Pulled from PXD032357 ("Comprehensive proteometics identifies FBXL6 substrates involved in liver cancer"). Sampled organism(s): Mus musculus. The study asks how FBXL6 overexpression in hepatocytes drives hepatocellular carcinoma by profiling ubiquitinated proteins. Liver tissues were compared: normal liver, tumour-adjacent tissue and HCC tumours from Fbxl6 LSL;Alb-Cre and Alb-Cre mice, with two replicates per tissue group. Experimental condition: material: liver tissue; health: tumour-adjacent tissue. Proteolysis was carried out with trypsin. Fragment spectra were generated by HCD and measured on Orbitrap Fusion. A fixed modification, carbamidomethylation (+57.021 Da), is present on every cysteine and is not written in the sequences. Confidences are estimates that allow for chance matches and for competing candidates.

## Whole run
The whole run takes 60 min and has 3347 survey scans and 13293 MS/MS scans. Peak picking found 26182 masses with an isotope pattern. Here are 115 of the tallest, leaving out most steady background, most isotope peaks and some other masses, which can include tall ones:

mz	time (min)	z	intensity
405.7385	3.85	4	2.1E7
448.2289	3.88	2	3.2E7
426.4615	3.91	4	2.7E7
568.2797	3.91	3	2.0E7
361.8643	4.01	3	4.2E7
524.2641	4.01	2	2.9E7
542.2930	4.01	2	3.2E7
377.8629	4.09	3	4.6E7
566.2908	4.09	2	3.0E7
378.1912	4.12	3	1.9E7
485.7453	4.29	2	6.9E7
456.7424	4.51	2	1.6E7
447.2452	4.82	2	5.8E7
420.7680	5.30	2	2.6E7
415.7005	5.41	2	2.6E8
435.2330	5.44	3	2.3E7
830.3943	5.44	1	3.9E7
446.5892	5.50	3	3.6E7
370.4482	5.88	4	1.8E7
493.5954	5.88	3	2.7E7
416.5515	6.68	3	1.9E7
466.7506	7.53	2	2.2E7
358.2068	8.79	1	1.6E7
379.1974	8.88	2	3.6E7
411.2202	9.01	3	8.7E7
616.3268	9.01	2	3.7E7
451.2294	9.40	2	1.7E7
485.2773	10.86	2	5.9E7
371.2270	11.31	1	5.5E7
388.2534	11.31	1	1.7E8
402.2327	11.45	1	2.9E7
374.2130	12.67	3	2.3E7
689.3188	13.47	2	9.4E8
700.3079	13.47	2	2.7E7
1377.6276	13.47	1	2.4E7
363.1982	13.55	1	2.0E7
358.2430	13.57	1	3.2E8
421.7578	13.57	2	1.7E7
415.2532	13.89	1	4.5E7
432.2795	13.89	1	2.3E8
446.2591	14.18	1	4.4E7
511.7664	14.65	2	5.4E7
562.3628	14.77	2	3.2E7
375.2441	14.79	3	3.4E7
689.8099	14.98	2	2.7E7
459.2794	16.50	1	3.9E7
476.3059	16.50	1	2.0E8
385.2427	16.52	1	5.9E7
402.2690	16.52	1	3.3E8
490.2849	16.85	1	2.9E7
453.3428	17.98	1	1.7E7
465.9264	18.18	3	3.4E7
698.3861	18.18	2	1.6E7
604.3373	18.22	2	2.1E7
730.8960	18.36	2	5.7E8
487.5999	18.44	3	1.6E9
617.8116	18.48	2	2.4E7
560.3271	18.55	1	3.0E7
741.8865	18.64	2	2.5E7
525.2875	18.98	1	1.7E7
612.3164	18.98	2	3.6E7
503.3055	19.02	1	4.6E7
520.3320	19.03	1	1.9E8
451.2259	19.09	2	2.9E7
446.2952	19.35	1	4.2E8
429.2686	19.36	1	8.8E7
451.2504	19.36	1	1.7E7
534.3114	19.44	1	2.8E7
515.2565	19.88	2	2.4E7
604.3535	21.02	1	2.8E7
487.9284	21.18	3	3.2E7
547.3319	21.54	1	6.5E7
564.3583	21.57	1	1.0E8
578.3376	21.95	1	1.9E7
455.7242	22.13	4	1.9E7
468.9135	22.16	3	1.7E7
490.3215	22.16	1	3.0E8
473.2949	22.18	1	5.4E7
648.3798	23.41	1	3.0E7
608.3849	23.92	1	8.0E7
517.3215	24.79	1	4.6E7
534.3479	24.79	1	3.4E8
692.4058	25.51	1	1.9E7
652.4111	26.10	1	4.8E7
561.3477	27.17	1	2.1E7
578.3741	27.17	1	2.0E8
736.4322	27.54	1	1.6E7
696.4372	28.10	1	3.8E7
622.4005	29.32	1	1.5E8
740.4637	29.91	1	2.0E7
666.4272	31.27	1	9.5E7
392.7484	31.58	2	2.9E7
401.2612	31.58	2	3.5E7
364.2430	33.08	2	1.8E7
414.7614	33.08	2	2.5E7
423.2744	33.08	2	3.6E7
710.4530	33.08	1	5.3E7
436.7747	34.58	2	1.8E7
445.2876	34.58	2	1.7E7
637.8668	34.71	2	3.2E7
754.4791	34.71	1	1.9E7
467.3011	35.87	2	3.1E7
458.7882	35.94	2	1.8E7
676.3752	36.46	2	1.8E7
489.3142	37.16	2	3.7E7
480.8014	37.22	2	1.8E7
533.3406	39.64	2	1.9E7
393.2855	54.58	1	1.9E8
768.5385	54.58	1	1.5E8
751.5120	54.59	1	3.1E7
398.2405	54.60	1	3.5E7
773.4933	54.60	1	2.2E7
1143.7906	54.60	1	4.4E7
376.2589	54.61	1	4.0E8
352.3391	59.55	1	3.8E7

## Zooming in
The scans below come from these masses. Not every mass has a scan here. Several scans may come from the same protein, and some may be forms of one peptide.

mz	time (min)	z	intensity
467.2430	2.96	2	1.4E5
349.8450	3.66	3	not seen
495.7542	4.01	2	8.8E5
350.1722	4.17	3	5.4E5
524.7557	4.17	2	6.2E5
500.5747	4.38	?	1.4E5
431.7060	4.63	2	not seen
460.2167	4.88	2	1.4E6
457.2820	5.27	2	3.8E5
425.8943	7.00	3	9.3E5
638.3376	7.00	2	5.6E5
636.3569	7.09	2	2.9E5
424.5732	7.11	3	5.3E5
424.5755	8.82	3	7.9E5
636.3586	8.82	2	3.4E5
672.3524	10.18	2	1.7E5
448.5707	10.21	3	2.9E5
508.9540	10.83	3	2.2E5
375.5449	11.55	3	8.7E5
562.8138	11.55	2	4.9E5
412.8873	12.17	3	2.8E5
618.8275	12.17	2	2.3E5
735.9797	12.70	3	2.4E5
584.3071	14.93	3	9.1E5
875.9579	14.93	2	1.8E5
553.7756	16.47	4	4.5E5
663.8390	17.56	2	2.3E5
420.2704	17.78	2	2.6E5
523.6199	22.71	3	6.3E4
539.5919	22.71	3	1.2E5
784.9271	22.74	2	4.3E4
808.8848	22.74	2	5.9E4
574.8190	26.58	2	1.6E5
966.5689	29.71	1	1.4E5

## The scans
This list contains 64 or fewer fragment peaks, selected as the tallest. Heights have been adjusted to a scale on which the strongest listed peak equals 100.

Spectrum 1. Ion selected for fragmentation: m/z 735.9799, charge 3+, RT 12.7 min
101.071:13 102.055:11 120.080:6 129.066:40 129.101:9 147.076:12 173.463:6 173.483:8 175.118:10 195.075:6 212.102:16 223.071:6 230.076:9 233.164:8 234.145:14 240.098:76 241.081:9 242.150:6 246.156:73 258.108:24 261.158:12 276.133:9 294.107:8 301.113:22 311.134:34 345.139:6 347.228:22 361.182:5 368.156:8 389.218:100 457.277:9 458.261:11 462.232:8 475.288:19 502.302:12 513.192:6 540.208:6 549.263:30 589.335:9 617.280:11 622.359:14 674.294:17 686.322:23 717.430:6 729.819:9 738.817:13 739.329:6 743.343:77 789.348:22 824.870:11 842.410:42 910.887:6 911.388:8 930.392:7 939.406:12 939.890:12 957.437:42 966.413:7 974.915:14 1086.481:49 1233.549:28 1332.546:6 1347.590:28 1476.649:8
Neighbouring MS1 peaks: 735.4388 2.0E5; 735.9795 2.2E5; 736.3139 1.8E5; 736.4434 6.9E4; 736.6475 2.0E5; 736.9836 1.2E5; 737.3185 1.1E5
Peak annotations:
y1	175.118
y2	246.156
y3	361.182
y4	462.232
y5	549.263
y6	686.322
y7	743.343
y8	842.410
y9	957.437
y10	1086.481
y11	1233.549
y11^2+	617.280
y12	1347.590
y12^2+	674.294
y13	1476.649
y13^2+	738.817
y14^2+	789.348
y15^2+	824.870
y17^2+	910.887
y18^2+	939.406
y19^2+	974.915
b2	258.108
y13-H2O^2+	729.819
y18-H2O^2+	930.392
y19-NH3^2+	966.413
b2-H2O	240.098
b2-NH3	241.081
b3-H2O	311.134
b4-H2O	368.156
b6-H2O	540.208
a1	102.055
int(AG)	129.066
int(GGD)	230.076
int(AGGD)	301.113
int(TEN)	345.139
immonium Q	101.071
immonium F	120.080
y17^2+ iso1	911.388
Peptide call: EQAGGDATENFEDVGHSTDAR
P(correct): 99%
Source protein: Cytochrome b5 (Cyb5a, P56395)

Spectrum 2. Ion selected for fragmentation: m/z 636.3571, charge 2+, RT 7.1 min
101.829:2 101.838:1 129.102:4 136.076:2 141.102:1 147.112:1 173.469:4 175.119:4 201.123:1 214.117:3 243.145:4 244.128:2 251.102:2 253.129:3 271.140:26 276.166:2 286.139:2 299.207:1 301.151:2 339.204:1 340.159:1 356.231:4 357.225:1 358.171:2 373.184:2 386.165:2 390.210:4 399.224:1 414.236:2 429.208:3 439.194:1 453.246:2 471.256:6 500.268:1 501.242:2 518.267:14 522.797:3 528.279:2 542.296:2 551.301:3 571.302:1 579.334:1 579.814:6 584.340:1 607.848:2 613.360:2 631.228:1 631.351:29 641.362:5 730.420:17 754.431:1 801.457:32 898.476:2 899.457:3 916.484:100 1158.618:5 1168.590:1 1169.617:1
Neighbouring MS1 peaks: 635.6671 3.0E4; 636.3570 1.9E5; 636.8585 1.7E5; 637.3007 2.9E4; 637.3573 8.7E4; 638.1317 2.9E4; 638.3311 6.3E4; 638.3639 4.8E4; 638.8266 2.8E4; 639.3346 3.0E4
Peak annotations:
y1	175.119
y2	276.166
y3	390.210
y4	518.267
y5	631.351
y6	730.420
y7	801.457
y8	916.484
y9	1158.618
y9^2+	579.814
b2	356.231
b3	471.256
b4	542.296
b5	641.362
y3-NH3	373.184
y4-NH3	501.242
y8-H2O	898.476
y8-NH3	899.457
y9-NH3^2+	571.302
b2-NH3	339.204
b3-H2O	453.246
int(DAV)	286.139
int(K(gg)D)	358.171
int(DAVI)	399.224
int(K(gg)DA)	429.208
int(K(gg)DAV)	528.279
Peptide call: LK(gg)DAVIQNTR
P(correct): 99%
Source protein: Long-chain fatty acid transport protein 5 (Slc27a5, Q4LDG0)

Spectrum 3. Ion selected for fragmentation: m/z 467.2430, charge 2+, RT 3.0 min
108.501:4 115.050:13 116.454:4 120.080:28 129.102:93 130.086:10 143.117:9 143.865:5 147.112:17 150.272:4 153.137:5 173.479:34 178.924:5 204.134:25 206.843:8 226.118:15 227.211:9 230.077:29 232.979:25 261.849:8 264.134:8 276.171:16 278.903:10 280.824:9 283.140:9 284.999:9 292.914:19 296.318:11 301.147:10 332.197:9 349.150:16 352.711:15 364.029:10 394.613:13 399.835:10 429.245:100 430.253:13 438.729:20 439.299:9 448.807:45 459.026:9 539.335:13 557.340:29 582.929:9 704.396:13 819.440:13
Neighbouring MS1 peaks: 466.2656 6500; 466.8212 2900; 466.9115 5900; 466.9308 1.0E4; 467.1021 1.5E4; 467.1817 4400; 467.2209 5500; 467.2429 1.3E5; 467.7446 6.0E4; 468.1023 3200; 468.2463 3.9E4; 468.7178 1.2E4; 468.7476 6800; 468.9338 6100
Peak annotations:
y1	147.112
y2	204.134
y3	332.197
y4	429.245
y5	557.340
y6	704.396
y6^2+	352.711
y7	819.440
y8^2+	438.729
b2	115.050
b3	230.077
y1-H2O	129.102
y1-NH3	130.086
int(PQ)	226.118
int(FK)	276.171
int(PQG)	283.140
immonium F	120.080
Peptide call: GGDFKPQGK
P(correct): 99%
Source protein: Nucleolin (Ncl, P09405)

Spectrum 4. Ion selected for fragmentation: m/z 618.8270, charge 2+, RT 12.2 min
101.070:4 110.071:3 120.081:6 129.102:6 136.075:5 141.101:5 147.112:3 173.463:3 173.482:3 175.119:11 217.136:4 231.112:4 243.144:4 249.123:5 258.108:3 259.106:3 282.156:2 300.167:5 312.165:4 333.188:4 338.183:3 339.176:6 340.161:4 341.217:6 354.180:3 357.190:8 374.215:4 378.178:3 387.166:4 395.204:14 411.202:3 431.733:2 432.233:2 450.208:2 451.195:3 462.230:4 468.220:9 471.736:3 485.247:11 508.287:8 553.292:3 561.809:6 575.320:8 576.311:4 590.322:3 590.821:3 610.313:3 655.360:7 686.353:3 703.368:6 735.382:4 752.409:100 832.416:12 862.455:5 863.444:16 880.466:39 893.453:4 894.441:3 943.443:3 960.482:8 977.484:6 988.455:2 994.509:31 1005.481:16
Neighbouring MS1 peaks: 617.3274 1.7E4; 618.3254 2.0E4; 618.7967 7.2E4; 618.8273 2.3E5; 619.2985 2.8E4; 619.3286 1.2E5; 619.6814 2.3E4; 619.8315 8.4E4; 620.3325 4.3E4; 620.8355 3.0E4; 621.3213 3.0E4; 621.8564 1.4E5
Peak annotations:
y1	175.119
y2	338.183
y3	395.204
y4	508.287
y5	655.360
y6	752.409
y7	880.466
y8	994.509
b2	357.190
b3	485.247
y3-NH3	378.178
y6-NH3	735.382
y7-NH3	863.444
y8-NH3	977.484
b2-H2O	339.176
b2-NH3	340.161
b3-NH3	468.220
prec-NH3^2+	610.313
immonium Q	101.070
immonium F	120.081
immonium Y	136.075
Peptide call: K(gg)NQPFLGYR
P(correct): 99%
Source protein: Long-chain fatty acid transport protein 5 (Slc27a5, Q4LDG0)

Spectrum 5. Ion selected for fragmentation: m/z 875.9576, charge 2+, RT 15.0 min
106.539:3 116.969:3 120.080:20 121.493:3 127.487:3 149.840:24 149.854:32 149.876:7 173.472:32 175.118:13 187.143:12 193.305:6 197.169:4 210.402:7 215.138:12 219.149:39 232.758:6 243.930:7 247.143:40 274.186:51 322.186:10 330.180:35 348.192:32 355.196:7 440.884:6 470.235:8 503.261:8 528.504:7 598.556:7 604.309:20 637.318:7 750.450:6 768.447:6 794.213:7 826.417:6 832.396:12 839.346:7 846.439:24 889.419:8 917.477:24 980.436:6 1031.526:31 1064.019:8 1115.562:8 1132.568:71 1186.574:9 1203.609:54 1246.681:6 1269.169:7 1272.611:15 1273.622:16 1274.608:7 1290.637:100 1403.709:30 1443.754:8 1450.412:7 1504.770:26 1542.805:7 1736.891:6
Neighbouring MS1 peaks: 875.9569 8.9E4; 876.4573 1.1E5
Peak annotations:
y1	175.118
y2	274.186
y4	503.261
y5	604.309
y6	846.439
y7	917.477
y8	1031.526
y9	1132.568
y10	1203.609
y11	1290.637
y12	1403.709
y13	1504.770
b2	247.143
b3	348.192
y10-NH3	1186.574
y11-H2O	1272.611
y11-NH3	1273.622
b3-H2O	330.180
a2	219.149
int(TL-CO)	187.143
int(TL)	215.138
immonium F	120.080
Peptide call: FVTLSATNAK(gg)TNDVR
P(correct): 99%
Source protein: ATPase WRNIP1 (Wrnip1, Q91XU0)

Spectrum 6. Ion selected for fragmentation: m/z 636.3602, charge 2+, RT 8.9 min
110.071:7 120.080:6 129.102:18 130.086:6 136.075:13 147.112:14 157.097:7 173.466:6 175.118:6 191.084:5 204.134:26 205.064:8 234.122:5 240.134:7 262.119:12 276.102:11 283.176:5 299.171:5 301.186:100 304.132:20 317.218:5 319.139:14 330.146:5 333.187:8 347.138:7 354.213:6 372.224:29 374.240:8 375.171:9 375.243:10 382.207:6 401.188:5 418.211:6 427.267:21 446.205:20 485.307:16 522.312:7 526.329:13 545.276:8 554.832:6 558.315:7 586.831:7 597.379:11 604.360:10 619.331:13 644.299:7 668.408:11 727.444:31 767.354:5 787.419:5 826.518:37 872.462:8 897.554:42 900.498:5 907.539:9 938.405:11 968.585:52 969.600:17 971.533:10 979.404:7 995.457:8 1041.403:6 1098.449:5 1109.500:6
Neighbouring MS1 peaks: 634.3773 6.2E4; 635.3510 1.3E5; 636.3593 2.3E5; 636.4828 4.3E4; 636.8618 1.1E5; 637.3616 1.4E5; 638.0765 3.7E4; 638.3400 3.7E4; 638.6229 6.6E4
Peak annotations:
y1	147.112
y2	204.134
y3	301.186
y4	372.224
y5	485.307
y6	727.444
y7	826.518
y8	897.554
y9	968.585
y10^2+	558.315
y11^2+	586.831
b2	157.097
b3	304.132
b4	375.171
b5	446.205
b6	545.276
b7	787.419
b8	900.498
b9	971.533
y1-NH3	130.086
y3-H2O	283.176
y4-H2O	354.213
b3-CH4SO	240.134
b5-CH4SO	382.207
b9-CH4SO	907.539
a2	129.102
a5	418.211
prec-CH4SO^2+	604.360
int(GM(ox))	205.064
int(GM(ox)A)	276.102
int(GM(ox)AA)	347.138
int(K(gg)LA)	427.267
Peptide call: VGM(ox)AAVK(gg)LAPGK
P(correct): 99%
Source protein: Long-chain fatty acid transport protein 5 (Slc27a5, Q4LDG0)

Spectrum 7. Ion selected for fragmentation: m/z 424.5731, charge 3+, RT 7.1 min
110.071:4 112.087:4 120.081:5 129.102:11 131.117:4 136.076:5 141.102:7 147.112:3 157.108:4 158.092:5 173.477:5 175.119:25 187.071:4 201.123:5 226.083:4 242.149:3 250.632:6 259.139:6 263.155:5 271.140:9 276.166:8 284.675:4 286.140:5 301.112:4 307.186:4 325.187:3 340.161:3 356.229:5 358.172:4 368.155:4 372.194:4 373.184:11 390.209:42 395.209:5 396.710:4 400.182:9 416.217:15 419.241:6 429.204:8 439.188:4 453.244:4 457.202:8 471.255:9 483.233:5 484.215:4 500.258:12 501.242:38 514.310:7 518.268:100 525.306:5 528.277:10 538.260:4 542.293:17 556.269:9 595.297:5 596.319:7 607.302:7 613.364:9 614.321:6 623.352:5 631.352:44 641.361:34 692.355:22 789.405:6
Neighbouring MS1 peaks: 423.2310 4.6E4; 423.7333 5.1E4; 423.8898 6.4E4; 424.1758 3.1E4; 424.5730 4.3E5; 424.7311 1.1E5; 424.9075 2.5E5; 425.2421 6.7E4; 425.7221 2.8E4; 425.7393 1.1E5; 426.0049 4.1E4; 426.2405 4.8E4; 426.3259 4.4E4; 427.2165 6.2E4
Same neutral mass as scan 2, at another charge and at about the same time. The peaks in common include scan 2's b3, b4, b5, y1, y2, y3, y4 and y5.
Peak annotations:
y1	175.119
y2	276.166
y3	390.209
y4	518.268
y5	631.352
b2	356.229
b3	471.255
b4	542.293
b5	641.361
y1-H2O	157.108
y1-NH3	158.092
y2-NH3	259.139
y3-NH3	373.184
y4-H2O	500.258
y4-NH3	501.242
y4-H2O^2+	250.632
y5-NH3	614.321
b3-H2O	453.244
b5-H2O	623.352
a5	613.364
int(DA)	187.071
int(IQ)	242.149
int(DAV)	286.140
int(K(gg)D)	358.172
int(K(gg)DAV)	528.277
immonium R-NH3	112.087
Peptide call: LK(gg)DAVIQNTR
P(correct): 99%
Source protein: Long-chain fatty acid transport protein 5 (Slc27a5, Q4LDG0)

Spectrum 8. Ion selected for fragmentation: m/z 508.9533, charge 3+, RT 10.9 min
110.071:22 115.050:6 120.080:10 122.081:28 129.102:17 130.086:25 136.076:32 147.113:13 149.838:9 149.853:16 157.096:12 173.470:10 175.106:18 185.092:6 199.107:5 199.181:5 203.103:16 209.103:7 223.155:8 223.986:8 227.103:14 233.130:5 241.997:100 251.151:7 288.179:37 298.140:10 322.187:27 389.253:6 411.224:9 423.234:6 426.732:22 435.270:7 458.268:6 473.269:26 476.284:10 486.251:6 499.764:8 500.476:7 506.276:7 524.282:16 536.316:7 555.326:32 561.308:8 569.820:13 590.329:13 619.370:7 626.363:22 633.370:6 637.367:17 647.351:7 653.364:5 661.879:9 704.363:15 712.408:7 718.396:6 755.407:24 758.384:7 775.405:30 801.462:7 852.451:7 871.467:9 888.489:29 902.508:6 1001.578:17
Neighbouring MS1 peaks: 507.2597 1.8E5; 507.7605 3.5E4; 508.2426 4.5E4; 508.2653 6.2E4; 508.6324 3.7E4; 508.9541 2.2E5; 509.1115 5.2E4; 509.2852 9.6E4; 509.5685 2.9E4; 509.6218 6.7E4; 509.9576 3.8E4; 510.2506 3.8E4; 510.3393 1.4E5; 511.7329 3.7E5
Peak annotations:
y1	147.113
y2	389.253
y3	476.284
y4	590.329
y5	704.363
y6	775.405
y7	888.489
y8	1001.578
y9^2+	569.820
y11^2+	661.879
y12^2+	712.408
b2	203.103
b5	524.282
b6	637.367
y1-H2O	129.102
y1-NH3	130.086
y3-H2O	458.268
y6-NH3	758.384
y7-NH3	871.467
y9-NH3^2+	561.308
y11-NH3^2+	653.364
b2-H2O	185.092
b5-H2O	506.276
a2	175.106
int(LAH)	322.187
int(TLAH)	423.234
int(LAHI)	435.270
immonium H	110.071
Peptide call: TTLAHIIANNSK(gg)K
P(correct): 99%
Source protein: ATPase WRNIP1 (Wrnip1, Q91XU0)

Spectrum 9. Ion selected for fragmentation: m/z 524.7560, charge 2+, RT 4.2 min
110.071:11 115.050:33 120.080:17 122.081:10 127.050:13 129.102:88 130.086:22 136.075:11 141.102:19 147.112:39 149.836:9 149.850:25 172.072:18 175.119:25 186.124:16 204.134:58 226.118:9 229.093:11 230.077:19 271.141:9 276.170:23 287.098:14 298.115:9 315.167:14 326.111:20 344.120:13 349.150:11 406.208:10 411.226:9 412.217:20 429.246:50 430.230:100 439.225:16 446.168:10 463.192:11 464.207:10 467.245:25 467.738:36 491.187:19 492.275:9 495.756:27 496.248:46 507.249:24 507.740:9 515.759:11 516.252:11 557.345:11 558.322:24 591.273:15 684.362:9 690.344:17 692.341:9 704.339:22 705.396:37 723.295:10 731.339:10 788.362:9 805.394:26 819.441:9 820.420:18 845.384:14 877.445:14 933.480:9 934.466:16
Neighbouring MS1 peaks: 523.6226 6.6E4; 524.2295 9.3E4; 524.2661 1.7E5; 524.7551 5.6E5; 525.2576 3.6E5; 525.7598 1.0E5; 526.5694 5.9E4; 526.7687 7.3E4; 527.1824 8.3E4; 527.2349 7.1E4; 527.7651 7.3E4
Against scan 3, the neutral mass is about 115.03 Da heavier. Recurring here: that scan's b2, y1 and y2. Shifted by that mass, divided by the ion's charge: scan 3's y7 to 934.466 (y9 here), y8^2+ to 496.248 (y10^2+ here).
Peak annotations:
y1	147.112
y2	204.134
y4	430.230
y5	558.322
y6	705.396
y7	820.420
y8	877.445
y8^2+	439.225
y9	934.466
y9^2+	467.738
y10^2+	496.248
b2	115.050
b3	172.072
b4	229.093
b5	344.120
b6	491.187
b9	845.384
y1-H2O	129.102
y1-NH3	130.086
y2-H2O	186.124
y3-H2O	315.167
y4-H2O	412.217
b5-H2O	326.111
a6	463.192
prec-H2O^2+	515.759
prec-NH3^2+	516.252
int(GGD)	230.077
int(FK)	276.170
int(GGGD)	287.098
immonium F	120.080
Peptide call: GGGGDFKPQ(deam)GK
P(correct): 98%
Source protein: Nucleolin (Ncl, P09405)

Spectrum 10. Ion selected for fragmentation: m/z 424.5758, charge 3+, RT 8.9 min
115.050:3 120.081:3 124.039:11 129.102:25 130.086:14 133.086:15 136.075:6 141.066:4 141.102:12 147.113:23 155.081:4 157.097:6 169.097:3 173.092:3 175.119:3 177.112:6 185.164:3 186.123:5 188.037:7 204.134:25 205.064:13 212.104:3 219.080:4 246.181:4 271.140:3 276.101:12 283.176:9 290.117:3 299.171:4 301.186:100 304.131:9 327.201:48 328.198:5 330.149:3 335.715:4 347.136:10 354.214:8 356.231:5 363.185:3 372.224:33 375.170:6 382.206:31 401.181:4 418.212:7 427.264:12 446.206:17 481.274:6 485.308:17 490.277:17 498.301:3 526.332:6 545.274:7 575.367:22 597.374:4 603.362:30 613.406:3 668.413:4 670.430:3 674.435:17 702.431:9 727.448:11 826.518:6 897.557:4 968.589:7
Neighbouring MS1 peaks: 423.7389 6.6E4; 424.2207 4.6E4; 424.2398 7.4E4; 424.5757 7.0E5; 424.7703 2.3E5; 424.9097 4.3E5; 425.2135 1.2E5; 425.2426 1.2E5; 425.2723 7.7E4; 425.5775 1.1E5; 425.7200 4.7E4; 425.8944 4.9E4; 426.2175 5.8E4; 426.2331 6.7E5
The same neutral mass as scan 6, at another charge and at about the same time. Recurring here: scan 6's y2, y3, y4, y5, y6, y7, y8 and y9.
Peak annotations:
y1	147.113
y2	204.134
y3	301.186
y4	372.224
y5	485.308
y6	727.448
y7	826.518
y8	897.557
y9	968.589
b2	157.097
b3	304.131
b4	375.170
b5	446.206
b6	545.274
y1-NH3	130.086
y2-H2O	186.123
y3-H2O	283.176
y4-H2O	354.214
b5-CH4SO	382.206
b6-CH4SO	481.274
a2	129.102
a5	418.212
int(AP-CO)	141.102
int(PG)	155.081
int(AP)	169.097
int(GM(ox))	205.064
int(M(ox)A)	219.080
int(GM(ox)A)	276.101
int(M(ox)AA)	290.117
int(GM(ox)AA)	347.136
int(K(gg)L)	356.231
int(K(gg)LA)	427.264
int(AVK(gg)L)	526.332
Peptide call: VGM(ox)AAVK(gg)LAPGK
P(correct): 99%
Source protein: Long-chain fatty acid transport protein 5 (Slc27a5, Q4LDG0)

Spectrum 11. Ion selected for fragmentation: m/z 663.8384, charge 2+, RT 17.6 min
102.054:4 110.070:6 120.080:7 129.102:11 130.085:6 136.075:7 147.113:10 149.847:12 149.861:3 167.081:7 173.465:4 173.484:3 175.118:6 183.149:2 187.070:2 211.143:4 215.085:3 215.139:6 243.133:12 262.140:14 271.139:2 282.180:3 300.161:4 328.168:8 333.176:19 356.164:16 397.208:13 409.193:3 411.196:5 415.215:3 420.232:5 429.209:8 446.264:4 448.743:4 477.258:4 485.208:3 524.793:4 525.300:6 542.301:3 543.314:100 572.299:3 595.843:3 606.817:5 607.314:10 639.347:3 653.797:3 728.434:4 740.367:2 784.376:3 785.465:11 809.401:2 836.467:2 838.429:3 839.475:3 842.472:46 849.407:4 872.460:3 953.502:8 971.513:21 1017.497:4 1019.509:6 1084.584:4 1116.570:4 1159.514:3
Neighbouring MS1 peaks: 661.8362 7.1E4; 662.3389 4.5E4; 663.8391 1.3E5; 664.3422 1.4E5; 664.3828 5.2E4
Peak annotations:
y1	147.113
y2	262.140
y3	333.176
y4	446.264
y5	543.314
y6	785.465
y7	842.472
y8	971.513
y9	1084.584
b3	356.164
b4	485.208
b6	784.376
y1-H2O	129.102
y1-NH3	130.085
y5-H2O	525.300
y8-H2O	953.502
y8-H2O^2+	477.258
a2	215.085
a3	328.168
int(PL-CO)	183.149
int(EG)	187.070
int(PL)	211.143
int(LE-CO)	215.139
int(LE)	243.133
int(PLA)	282.180
int(PLAD)	397.208
int(EGK(gg)-H2O)	411.196
int(EGK(gg))	429.209
immonium E	102.054
Peptide call: (pyro)-QMLEGK(gg)PLADK
P(correct): 99%
Source protein: ATPase WRNIP1 (Wrnip1, Q91XU0)

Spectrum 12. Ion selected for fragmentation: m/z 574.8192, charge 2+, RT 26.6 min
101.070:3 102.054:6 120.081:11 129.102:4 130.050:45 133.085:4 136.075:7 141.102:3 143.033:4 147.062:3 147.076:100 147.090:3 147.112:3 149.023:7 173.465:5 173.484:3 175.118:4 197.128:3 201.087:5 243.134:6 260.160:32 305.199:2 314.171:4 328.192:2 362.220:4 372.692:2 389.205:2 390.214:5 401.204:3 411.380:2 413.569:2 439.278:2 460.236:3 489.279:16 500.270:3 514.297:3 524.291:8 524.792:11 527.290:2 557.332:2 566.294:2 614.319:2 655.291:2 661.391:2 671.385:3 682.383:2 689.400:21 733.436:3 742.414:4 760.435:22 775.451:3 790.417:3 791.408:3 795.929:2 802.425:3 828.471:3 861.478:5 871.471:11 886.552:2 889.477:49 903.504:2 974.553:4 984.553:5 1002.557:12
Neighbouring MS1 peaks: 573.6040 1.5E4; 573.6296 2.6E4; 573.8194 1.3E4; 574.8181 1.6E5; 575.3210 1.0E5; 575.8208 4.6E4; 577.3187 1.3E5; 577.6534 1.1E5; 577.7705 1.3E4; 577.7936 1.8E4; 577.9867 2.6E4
Peak annotations:
y1	147.076
y2	260.160
y3	389.205
y4	460.236
b2	390.214
b3	489.279
b5	689.400
b6	760.435
b7	889.477
b8	1002.557
y1-NH3	130.050
y2-NH3	243.134
b5-H2O	671.385
b6-H2O	742.414
b7-H2O	871.471
b8-H2O	984.553
a2	362.220
a7	861.478
int(AE)	201.087
int(LAE)	314.171
int(SLAE)	401.204
immonium Q	101.070
immonium E	102.054
immonium F	120.081
Peptide call: K(gg)FVSLAELQ
P(correct): 99%
Source protein: Epoxide hydrolase 1 (Ephx1, Q9D379)

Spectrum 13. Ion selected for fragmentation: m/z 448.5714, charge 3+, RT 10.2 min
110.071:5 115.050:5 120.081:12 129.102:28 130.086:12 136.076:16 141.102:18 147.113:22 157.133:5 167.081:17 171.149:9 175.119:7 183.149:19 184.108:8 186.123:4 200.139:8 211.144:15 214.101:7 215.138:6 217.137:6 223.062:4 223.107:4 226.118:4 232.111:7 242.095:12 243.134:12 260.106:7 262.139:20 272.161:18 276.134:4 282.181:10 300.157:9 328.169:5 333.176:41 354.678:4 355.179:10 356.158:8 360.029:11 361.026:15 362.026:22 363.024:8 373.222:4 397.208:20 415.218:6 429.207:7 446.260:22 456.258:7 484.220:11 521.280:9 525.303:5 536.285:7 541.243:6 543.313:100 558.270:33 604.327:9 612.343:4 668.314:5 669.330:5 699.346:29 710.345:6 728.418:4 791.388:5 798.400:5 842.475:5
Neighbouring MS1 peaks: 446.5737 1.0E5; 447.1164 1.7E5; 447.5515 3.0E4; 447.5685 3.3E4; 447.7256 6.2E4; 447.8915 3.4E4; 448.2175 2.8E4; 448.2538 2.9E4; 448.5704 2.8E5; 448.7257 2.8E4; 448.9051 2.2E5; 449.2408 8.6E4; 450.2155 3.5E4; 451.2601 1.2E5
Against scan 11, the neutral mass is about 17.03 Da heavier. Shared peaks include that scan's y1, y2, y3, y4, y5 and y7.
Peak annotations:
y1	147.113
y2	262.139
y3	333.176
y4	446.260
y5	543.313
y5^2+	272.161
y7	842.475
b2	260.106
y1-H2O	129.102
y1-NH3	130.086
y5-H2O	525.303
b2-H2O	242.095
b3-H2O	355.179
b4-H2O	484.220
b5-H2O	541.243
a2	232.111
int(PLA)	282.181
int(LEG)	300.157
int(PLAD)	397.208
int(EGK(gg))	429.207
Peptide call: QMLEGK(gg)PLADK
P(correct): 99%
Source protein: ATPase WRNIP1 (Wrnip1, Q91XU0)

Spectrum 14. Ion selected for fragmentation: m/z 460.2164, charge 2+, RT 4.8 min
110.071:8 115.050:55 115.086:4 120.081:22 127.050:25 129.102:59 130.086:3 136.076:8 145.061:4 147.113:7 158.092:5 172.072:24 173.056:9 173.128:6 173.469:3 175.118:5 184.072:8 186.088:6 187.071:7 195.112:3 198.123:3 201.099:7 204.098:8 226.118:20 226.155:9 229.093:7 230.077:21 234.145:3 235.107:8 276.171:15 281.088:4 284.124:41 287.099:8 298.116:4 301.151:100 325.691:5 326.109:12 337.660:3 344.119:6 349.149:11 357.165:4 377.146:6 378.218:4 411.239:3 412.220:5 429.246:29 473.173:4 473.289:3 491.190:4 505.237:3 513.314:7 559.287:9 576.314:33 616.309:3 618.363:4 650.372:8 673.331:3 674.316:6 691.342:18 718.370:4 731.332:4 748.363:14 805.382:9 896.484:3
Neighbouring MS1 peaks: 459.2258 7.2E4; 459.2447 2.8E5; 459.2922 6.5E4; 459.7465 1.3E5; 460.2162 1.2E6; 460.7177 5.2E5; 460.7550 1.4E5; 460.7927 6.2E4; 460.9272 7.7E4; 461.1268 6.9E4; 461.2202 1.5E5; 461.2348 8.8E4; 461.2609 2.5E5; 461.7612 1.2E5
Compared with scan 9, this peptide measures about 129.08 Da lighter. Recurring here: scan 9's b2, b3, b4, b5 and b6. Moved by the same mass: that scan's y4 to 301.151 (y3 here), y5 to 429.246 (y4 here), y6 to 576.314 (y5 here), y7 to 691.342 (y6 here), y8 to 748.363 (y7 here).
Peak annotations:
y2	204.098
y3	301.151
y4	429.246
y5	576.314
y6	691.342
y7	748.363
y8	805.382
b2	115.050
b3	172.072
b4	229.093
b5	344.119
b6	491.190
y2-H2O	186.088
y2-NH3	187.071
y3-NH3	284.124
y4-NH3	412.220
y5-NH3	559.287
y6-H2O	673.331
y6-NH3	674.316
y6-NH3^2+	337.660
y7-NH3	731.332
b5-H2O	326.109
b6-H2O	473.173
a4	201.099
int(GD-CO)	145.061
int(GD)	173.056
int(PQ-CO)	198.123
int(PQ)	226.118
int(KP)	226.155
int(GGD)	230.077
int(FK)	276.171
int(GGGD)	287.099
int(GGDF)	377.146
immonium F	120.081
Peptide call: GGGGDFKPQG
P(correct): 99%
Source protein: Nucleolin (Ncl, P09405)

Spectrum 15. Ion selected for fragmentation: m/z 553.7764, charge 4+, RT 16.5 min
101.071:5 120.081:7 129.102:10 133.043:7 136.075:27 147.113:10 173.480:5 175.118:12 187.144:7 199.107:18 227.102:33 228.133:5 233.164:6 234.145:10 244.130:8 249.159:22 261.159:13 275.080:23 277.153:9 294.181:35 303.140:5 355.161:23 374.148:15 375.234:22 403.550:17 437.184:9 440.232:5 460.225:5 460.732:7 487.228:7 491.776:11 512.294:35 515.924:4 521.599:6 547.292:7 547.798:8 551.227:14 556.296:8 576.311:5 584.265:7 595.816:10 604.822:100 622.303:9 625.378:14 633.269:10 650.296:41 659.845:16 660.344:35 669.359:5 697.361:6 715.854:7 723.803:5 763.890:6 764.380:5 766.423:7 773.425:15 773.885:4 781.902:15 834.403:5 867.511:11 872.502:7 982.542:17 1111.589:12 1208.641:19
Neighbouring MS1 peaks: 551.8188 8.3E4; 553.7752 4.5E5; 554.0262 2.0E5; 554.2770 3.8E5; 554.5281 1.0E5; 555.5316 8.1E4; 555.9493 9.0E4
Peak annotations:
y1	175.118
y3	375.234
y4	512.294
y5	625.378
y6	867.511
y7	982.542
y7^2+	491.776
y8	1111.589
y8^2+	556.296
y9	1208.641
y9^2+	604.822
y9^3+	403.550
y12^2+	781.902
y12^3+	521.599
b2	277.153
b3	437.184
b4	551.227
b5	650.296
y8-H2O^2+	547.292
y9-H2O^2+	595.816
y10-H2O^2+	659.845
y10-NH3^2+	660.344
b5-NH3	633.269
a2	249.159
a5	622.303
int(PE-CO)	199.107
int(PE)	227.102
int(CN)	275.080
int(PEQ)	355.161
int(CNV)	374.148
int(PEDK(gg))	584.265
immonium Q	101.071
immonium C(cam)	133.043
immonium Y	136.075
y8-H2O^2+ iso1	547.798
Peptide call: YLCNVPEQPEDK(gg)IHTVR
P(correct): 99%
Source protein: Long-chain fatty acid transport protein 5 (Slc27a5, Q4LDG0)

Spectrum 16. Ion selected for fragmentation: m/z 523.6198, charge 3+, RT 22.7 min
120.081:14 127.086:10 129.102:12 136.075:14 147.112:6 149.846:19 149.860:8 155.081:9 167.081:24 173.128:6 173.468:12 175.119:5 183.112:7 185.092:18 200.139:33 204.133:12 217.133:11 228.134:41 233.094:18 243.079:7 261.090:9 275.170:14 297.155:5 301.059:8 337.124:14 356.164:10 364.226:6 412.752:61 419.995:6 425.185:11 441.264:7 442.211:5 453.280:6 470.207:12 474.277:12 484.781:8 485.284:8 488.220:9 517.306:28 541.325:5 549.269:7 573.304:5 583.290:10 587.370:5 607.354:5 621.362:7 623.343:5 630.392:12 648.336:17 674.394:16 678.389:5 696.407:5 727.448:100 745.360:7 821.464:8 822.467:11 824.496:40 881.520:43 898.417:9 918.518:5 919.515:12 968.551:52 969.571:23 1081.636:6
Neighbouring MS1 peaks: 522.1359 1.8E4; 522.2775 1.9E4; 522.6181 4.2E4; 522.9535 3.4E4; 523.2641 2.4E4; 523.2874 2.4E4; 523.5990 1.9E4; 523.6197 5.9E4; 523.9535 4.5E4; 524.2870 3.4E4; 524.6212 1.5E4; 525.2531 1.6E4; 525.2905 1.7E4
Peak annotations:
y1	147.112
y2	204.133
y3	275.170
y4	517.306
y5	630.392
y6	727.448
y6^2+	364.226
y7	824.496
y7^2+	412.752
y8	881.520
y8^2+	441.264
y9	968.551
y9^2+	484.781
y10	1081.636
y10^2+	541.325
b2	261.090
b4	488.220
b7	745.360
y1-H2O	129.102
b2-H2O	243.079
b3-H2O	356.164
b4-H2O	470.207
b5-H2O	583.290
a2	233.094
int(GP-CO)	127.086
int(GP)	155.081
int(LN-CO)	200.139
int(LN)	228.134
int(PLK(gg))	453.280
int(PPLK(gg)AG)	678.389
y9^2+ iso1	485.284
Peptide call: EMLNISGPPLK(gg)AGK
P(correct): 99%
Source protein: Cytosol aminopeptidase (Lap3, Q9CPY7)

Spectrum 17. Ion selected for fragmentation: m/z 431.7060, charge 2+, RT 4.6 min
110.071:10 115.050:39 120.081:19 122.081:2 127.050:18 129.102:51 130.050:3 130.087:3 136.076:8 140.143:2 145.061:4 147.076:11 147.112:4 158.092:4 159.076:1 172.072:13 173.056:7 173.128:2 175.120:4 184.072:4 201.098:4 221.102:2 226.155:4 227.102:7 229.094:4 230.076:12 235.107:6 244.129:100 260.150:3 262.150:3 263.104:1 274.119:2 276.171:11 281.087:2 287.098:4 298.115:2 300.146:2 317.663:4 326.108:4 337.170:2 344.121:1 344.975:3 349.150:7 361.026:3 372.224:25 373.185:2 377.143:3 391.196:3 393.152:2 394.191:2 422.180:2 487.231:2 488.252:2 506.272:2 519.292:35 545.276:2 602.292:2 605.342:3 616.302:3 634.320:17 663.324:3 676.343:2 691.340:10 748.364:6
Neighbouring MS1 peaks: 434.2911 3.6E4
Compared with scan 14, this peptide measures about 57.02 Da lighter. Recurring here: scan 14's b2, b3, b4 and b5. Moved by the same mass: scan 14's y2 to 147.076 (y1 here), y3 to 244.129 (y2 here), y4 to 372.224 (y3 here), y5 to 519.292 (y4 here), y6 to 634.320 (y5 here).
Peak annotations:
y1	147.076
y2	244.129
y3	372.224
y4	519.292
y4^2+	260.150
y5	634.320
y5^2+	317.663
y6	691.340
y7	748.364
b2	115.050
b3	172.072
b4	229.094
b5	344.121
y1-NH3	130.050
y2-NH3	227.102
y5-H2O	616.302
y6-H2O^2+	337.170
y8-H2O^2+	394.191
b5-H2O	326.108
a4	201.098
int(GD-CO)	145.061
int(GD)	173.056
int(KP)	226.155
int(GGD)	230.076
int(DF-CO)	235.107
int(DF)	263.104
int(FK)	276.171
int(GGGD)	287.098
int(GGDF)	377.143
int(DFK)	391.196
int(DFKP)	488.252
immonium F	120.081
Peptide call: GGGGDFKPQ
P(correct): 99%
Source protein: Nucleolin (Ncl, P09405)

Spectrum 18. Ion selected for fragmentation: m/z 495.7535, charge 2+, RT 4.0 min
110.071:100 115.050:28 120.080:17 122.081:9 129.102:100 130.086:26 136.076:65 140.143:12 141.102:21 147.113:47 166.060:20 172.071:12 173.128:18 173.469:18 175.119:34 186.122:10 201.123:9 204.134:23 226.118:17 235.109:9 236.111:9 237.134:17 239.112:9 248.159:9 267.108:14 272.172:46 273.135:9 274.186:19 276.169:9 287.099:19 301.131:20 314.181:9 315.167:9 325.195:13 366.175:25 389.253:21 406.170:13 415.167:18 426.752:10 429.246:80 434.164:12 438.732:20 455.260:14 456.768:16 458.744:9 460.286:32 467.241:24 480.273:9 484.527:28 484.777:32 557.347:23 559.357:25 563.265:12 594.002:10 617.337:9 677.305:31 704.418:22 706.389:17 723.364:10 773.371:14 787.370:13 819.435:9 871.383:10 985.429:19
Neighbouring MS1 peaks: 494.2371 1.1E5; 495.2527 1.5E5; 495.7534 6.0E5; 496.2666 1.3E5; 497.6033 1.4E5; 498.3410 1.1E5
Compared with scan 3, the neutral mass is about 57.02 Da heavier. The peaks in common include scan 3's b2, y1, y2, y4, y7 and y8^2+. Shifted by that mass: scan 3's b3 to 287.099 (b4 here).
Peak annotations:
y1	147.113
y2	204.134
y4	429.246
y7	819.435
y8^2+	438.732
y9^2+	467.241
b2	115.050
b3	172.071
b4	287.099
b5	434.164
b8	787.370
y1-H2O	129.102
y1-NH3	130.086
y2-H2O	186.122
y3-H2O	314.181
y3-NH3	315.167
a5	406.170
immonium F	120.080
Peptide call: GGGDFKPQGK
P(correct): 99%
Source protein: Nucleolin (Ncl, P09405)

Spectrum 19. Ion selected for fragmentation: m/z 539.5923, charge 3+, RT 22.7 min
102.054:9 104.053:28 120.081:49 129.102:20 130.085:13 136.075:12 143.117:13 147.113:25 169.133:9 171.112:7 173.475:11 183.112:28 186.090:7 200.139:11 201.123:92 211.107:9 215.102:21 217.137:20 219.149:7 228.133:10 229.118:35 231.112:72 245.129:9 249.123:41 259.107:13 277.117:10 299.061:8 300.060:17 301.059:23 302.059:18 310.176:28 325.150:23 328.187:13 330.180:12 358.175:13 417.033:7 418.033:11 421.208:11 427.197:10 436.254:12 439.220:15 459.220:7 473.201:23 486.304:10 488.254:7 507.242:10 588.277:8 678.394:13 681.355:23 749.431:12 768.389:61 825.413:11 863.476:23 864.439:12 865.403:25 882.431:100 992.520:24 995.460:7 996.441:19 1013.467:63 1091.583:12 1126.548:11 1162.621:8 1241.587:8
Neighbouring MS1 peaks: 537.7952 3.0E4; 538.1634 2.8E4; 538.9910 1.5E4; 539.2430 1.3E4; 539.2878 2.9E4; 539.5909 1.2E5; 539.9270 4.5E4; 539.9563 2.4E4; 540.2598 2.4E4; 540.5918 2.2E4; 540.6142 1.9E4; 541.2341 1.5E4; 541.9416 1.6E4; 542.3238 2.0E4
Peak annotations:
y1	147.113
y2	310.176
y3	439.220
y4	681.355
y5	768.389
y6	882.431
y7	1013.467
y7^2+	507.242
y8	1126.548
y9	1241.587
b2	277.117
y1-H2O	129.102
y1-NH3	130.085
y3-H2O	421.208
y3-H2O^2+	211.107
y6-NH3	865.403
y7-H2O	995.460
y7-NH3	996.441
b2-H2O	259.107
b3-H2O	358.175
b4-H2O	473.201
a1	102.054
a2	249.123
int(DL-CO)	201.123
int(VD)	215.102
int(LM-CO)	217.137
int(DL)	229.118
int(LM)	245.129
int(VDL)	328.187
int(SK(gg)E)	459.220
immonium M	104.053
immonium F	120.081
immonium Y	136.075
Peptide call: EFVDLMNSK(gg)EYK
P(correct): 99%
Source protein: Gamma-butyrobetaine dioxygenase (Bbox1, Q924Y0)

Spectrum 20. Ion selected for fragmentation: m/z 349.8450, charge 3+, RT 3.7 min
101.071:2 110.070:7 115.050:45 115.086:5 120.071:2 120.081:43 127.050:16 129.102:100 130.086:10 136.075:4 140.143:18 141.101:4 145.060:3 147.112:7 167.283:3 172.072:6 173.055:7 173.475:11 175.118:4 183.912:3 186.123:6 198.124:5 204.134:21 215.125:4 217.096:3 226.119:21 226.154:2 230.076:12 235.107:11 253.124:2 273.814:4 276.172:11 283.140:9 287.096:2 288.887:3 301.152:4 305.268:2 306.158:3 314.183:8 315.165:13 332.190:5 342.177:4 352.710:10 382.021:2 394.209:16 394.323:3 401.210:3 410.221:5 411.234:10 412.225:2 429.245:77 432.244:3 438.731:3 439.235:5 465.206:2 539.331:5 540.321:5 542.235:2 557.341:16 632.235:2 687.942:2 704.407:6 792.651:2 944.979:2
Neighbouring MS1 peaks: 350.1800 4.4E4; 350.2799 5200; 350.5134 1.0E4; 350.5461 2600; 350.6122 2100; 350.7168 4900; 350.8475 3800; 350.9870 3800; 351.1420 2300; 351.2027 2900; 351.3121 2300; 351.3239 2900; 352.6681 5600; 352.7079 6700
Relative to scan 9, this peptide measures about 0.98 Da lighter. The peaks in common include that scan's b2, b3, y1 and y2. Moved by the same mass, divided by the ion's charge: that scan's y4 to 429.245, y5 to 557.341, y6 to 704.407, y8^2+ to 438.731.
Peak annotations:
y1	147.112
y2	204.134
y3	332.190
y4	429.245
y4^2+	215.125
y5	557.341
y6	704.407
y6^2+	352.710
y7^2+	410.221
y8^2+	438.731
b2	115.050
b3	172.072
y1-H2O	129.102
y1-NH3	130.086
y2-H2O	186.123
y3-H2O	314.183
y3-NH3	315.165
y4-H2O	411.234
y4-NH3	412.225
y5-NH3	540.321
y7-H2O^2+	401.210
int(GD-CO)	145.060
int(GD)	173.055
int(PQ-CO)	198.124
int(PQ)	226.119
int(KP)	226.154
int(GGD)	230.076
int(FK)	276.172
int(PQG)	283.140
int(GGGD)	287.096
immonium Q	101.071
immonium F	120.081
Peptide call: GGGGDFKPQGK
P(correct): 99%
Source protein: Nucleolin (Ncl, P09405)

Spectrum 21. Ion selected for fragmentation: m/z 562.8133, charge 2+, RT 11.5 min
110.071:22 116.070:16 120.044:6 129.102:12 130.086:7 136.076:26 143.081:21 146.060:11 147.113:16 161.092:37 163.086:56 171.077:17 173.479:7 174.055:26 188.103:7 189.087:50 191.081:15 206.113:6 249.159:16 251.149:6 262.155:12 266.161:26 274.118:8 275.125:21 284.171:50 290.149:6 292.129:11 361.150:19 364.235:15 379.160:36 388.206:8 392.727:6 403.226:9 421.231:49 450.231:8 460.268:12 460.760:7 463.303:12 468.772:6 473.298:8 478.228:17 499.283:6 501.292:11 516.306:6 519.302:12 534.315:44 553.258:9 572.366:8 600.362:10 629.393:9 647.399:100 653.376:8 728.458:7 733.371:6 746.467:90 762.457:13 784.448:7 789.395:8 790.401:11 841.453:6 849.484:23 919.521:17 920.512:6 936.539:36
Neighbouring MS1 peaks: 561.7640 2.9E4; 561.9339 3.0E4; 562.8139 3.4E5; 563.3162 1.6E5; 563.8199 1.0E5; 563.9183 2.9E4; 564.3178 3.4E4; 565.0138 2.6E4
Peak annotations:
y1	147.113
y2	284.171
y3	421.231
y4	534.315
y5	647.399
y6	746.467
y7	936.539
y7^2+	468.772
y8^2+	519.302
b2	189.087
b3	379.160
b4	478.228
b7	841.453
y1-H2O	129.102
y1-NH3	130.086
y2-H2O	266.161
y4-H2O	516.306
y7-NH3	919.521
b2-H2O	171.077
b3-H2O	361.150
a2	161.092
a4	450.231
int(LH)	251.149
int(W(kyn)V-CO)	262.155
int(TW(kyn)-H2O)	274.118
int(HH)	275.125
int(W(kyn)V)	290.149
int(TW(kyn))	292.129
int(ILH)	364.235
int(LHH)	388.206
int(VILH)	463.303
int(ILHH)	501.292
immonium H	110.071
Peptide call: STW(kyn)VILHHK
P(correct): 90%
Source protein: Cytochrome b5 (Cyb5a, P56395)

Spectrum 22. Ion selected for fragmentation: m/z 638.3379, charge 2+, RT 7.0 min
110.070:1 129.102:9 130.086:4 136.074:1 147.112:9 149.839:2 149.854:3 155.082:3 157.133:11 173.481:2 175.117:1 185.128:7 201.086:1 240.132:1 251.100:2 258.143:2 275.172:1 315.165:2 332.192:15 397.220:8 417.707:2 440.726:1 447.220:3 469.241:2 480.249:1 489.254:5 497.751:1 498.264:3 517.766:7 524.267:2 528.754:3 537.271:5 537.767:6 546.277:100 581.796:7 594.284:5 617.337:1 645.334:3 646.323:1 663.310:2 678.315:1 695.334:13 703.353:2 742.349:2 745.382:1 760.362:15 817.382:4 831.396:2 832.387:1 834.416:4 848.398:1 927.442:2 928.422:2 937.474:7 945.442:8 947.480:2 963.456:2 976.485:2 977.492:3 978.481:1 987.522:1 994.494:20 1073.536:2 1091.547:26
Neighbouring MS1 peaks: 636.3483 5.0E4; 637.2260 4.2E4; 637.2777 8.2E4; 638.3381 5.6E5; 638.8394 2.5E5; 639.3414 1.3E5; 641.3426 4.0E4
Peak annotations:
y1	147.112
y2	275.172
y3	332.192
y4	447.220
y5	594.284
y6	695.334
y7	937.474
y7^2+	469.241
y8	994.494
y8^2+	497.751
y9	1091.547
y9^2+	546.277
y10^2+	581.796
b2	185.128
y1-H2O	129.102
y1-NH3	130.086
y2-NH3	258.143
y3-NH3	315.165
y6-NH3	678.315
y8-H2O	976.485
y9-H2O	1073.536
y9-H2O^2+	537.271
y9-NH3^2+	537.767
a2	157.133
int(PG)	155.082
int(PGK(gg))	397.220
int(PGK(gg)T)	498.264
int(PGK(gg)TF)	645.334
int(PGK(gg)TFD)	760.362
Peptide call: LAPGK(gg)TFDGQK
P(correct): 99%
Source protein: Long-chain fatty acid transport protein 5 (Slc27a5, Q4LDG0)

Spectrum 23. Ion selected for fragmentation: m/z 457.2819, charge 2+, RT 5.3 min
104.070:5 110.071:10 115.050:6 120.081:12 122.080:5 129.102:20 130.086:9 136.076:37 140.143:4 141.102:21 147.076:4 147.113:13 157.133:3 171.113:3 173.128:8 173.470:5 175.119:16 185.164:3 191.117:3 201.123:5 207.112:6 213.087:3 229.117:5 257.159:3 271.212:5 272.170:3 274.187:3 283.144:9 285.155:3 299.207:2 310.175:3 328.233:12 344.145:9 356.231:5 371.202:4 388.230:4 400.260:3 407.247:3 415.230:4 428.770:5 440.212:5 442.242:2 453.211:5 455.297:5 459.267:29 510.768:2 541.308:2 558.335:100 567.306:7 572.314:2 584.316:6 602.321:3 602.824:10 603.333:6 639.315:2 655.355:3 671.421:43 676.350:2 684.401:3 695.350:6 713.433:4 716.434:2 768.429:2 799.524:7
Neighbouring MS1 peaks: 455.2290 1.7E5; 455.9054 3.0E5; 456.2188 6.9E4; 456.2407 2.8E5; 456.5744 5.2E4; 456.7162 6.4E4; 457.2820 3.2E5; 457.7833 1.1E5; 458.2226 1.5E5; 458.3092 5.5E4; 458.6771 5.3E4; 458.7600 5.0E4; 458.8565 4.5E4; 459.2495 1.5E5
Peak annotations:
y1	175.119
y2	274.187
y3	388.230
y4	459.267
y5	558.335
y6	671.421
b2	356.231
b3	455.297
y2-NH3	257.159
y3-NH3	371.202
y4-NH3	442.242
y5-NH3	541.308
a2	328.233
int(VA)	171.113
int(VAN)	285.155
Peptide call: K(gg)LVANVR
P(correct): 99%
Source protein: Long-chain fatty acid transport protein 5 (Slc27a5, Q4LDG0)

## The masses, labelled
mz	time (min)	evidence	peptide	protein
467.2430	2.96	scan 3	GGDFKPQGK	Ncl
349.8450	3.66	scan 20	GGGGDFKPQGK	Ncl
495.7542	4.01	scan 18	GGGDFKPQGK	Ncl
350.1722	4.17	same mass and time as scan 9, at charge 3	GGGGDFKPQ(deam)GK	Ncl
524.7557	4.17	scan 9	GGGGDFKPQ(deam)GK	Ncl
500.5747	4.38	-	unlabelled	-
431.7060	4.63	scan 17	GGGGDFKPQ	Ncl
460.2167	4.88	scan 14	GGGGDFKPQG	Ncl
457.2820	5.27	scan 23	K(gg)LVANVR	Slc27a5
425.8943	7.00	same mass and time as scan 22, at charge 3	LAPGK(gg)TFDGQK	Slc27a5
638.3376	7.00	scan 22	LAPGK(gg)TFDGQK	Slc27a5
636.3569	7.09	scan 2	LK(gg)DAVIQNTR	Slc27a5
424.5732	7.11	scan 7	LK(gg)DAVIQNTR	Slc27a5
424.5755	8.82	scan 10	VGM(ox)AAVK(gg)LAPGK	Slc27a5
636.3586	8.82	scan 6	VGM(ox)AAVK(gg)LAPGK	Slc27a5
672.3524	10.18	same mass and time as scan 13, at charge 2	QMLEGK(gg)PLADK	Wrnip1
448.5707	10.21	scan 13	QMLEGK(gg)PLADK	Wrnip1
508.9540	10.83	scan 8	TTLAHIIANNSK(gg)K	Wrnip1
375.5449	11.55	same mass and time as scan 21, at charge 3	STW(kyn)VILHHK	Cyb5a
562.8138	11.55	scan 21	STW(kyn)VILHHK	Cyb5a
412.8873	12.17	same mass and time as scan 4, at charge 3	K(gg)NQPFLGYR	Slc27a5
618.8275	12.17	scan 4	K(gg)NQPFLGYR	Slc27a5
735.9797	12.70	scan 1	EQAGGDATENFEDVGHSTDAR	Cyb5a
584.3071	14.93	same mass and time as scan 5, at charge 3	FVTLSATNAK(gg)TNDVR	Wrnip1
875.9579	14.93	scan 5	FVTLSATNAK(gg)TNDVR	Wrnip1
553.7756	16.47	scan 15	YLCNVPEQPEDK(gg)IHTVR	Slc27a5
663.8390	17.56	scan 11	(pyro)-QMLEGK(gg)PLADK	Wrnip1
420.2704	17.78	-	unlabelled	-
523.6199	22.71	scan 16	EMLNISGPPLK(gg)AGK	Lap3
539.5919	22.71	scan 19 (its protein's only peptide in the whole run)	EFVDLMNSK(gg)EYK	Bbox1 (rests on one peptide)
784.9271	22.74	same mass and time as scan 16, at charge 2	EMLNISGPPLK(gg)AGK	Lap3
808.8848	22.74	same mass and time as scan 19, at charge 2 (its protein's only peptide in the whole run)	EFVDLMNSK(gg)EYK	Bbox1 (rests on one peptide)
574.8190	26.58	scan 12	K(gg)FVSLAELQ	Ephx1
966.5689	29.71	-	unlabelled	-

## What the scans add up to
- Scans 1 and 21: 2 peptides of Cytochrome b5 (Cyb5a, P56395). These scans cover residues 25-33 and 53-73 of its 134 residues.
- Scans 2, 4, 6, 7, 10, 15, 22 and 23: 6 peptides of Long-chain fatty acid transport protein 5 (Slc27a5, Q4LDG0). These scans cover residues 162-171, 387-403, 500-508, 517-523 and 593-610 of its 689 residues.
- Scans 3, 9, 14, 17, 18 and 20: 5 peptides of Nucleolin (Ncl, P09405). These scans cover residues 692-702 of its 707 residues.
- Scans 5, 8, 11 and 13: 3 peptides of ATPase WRNIP1 (Wrnip1, Q91XU0). These scans cover residues 215-225, 270-282 and 287-301 of its 660 residues.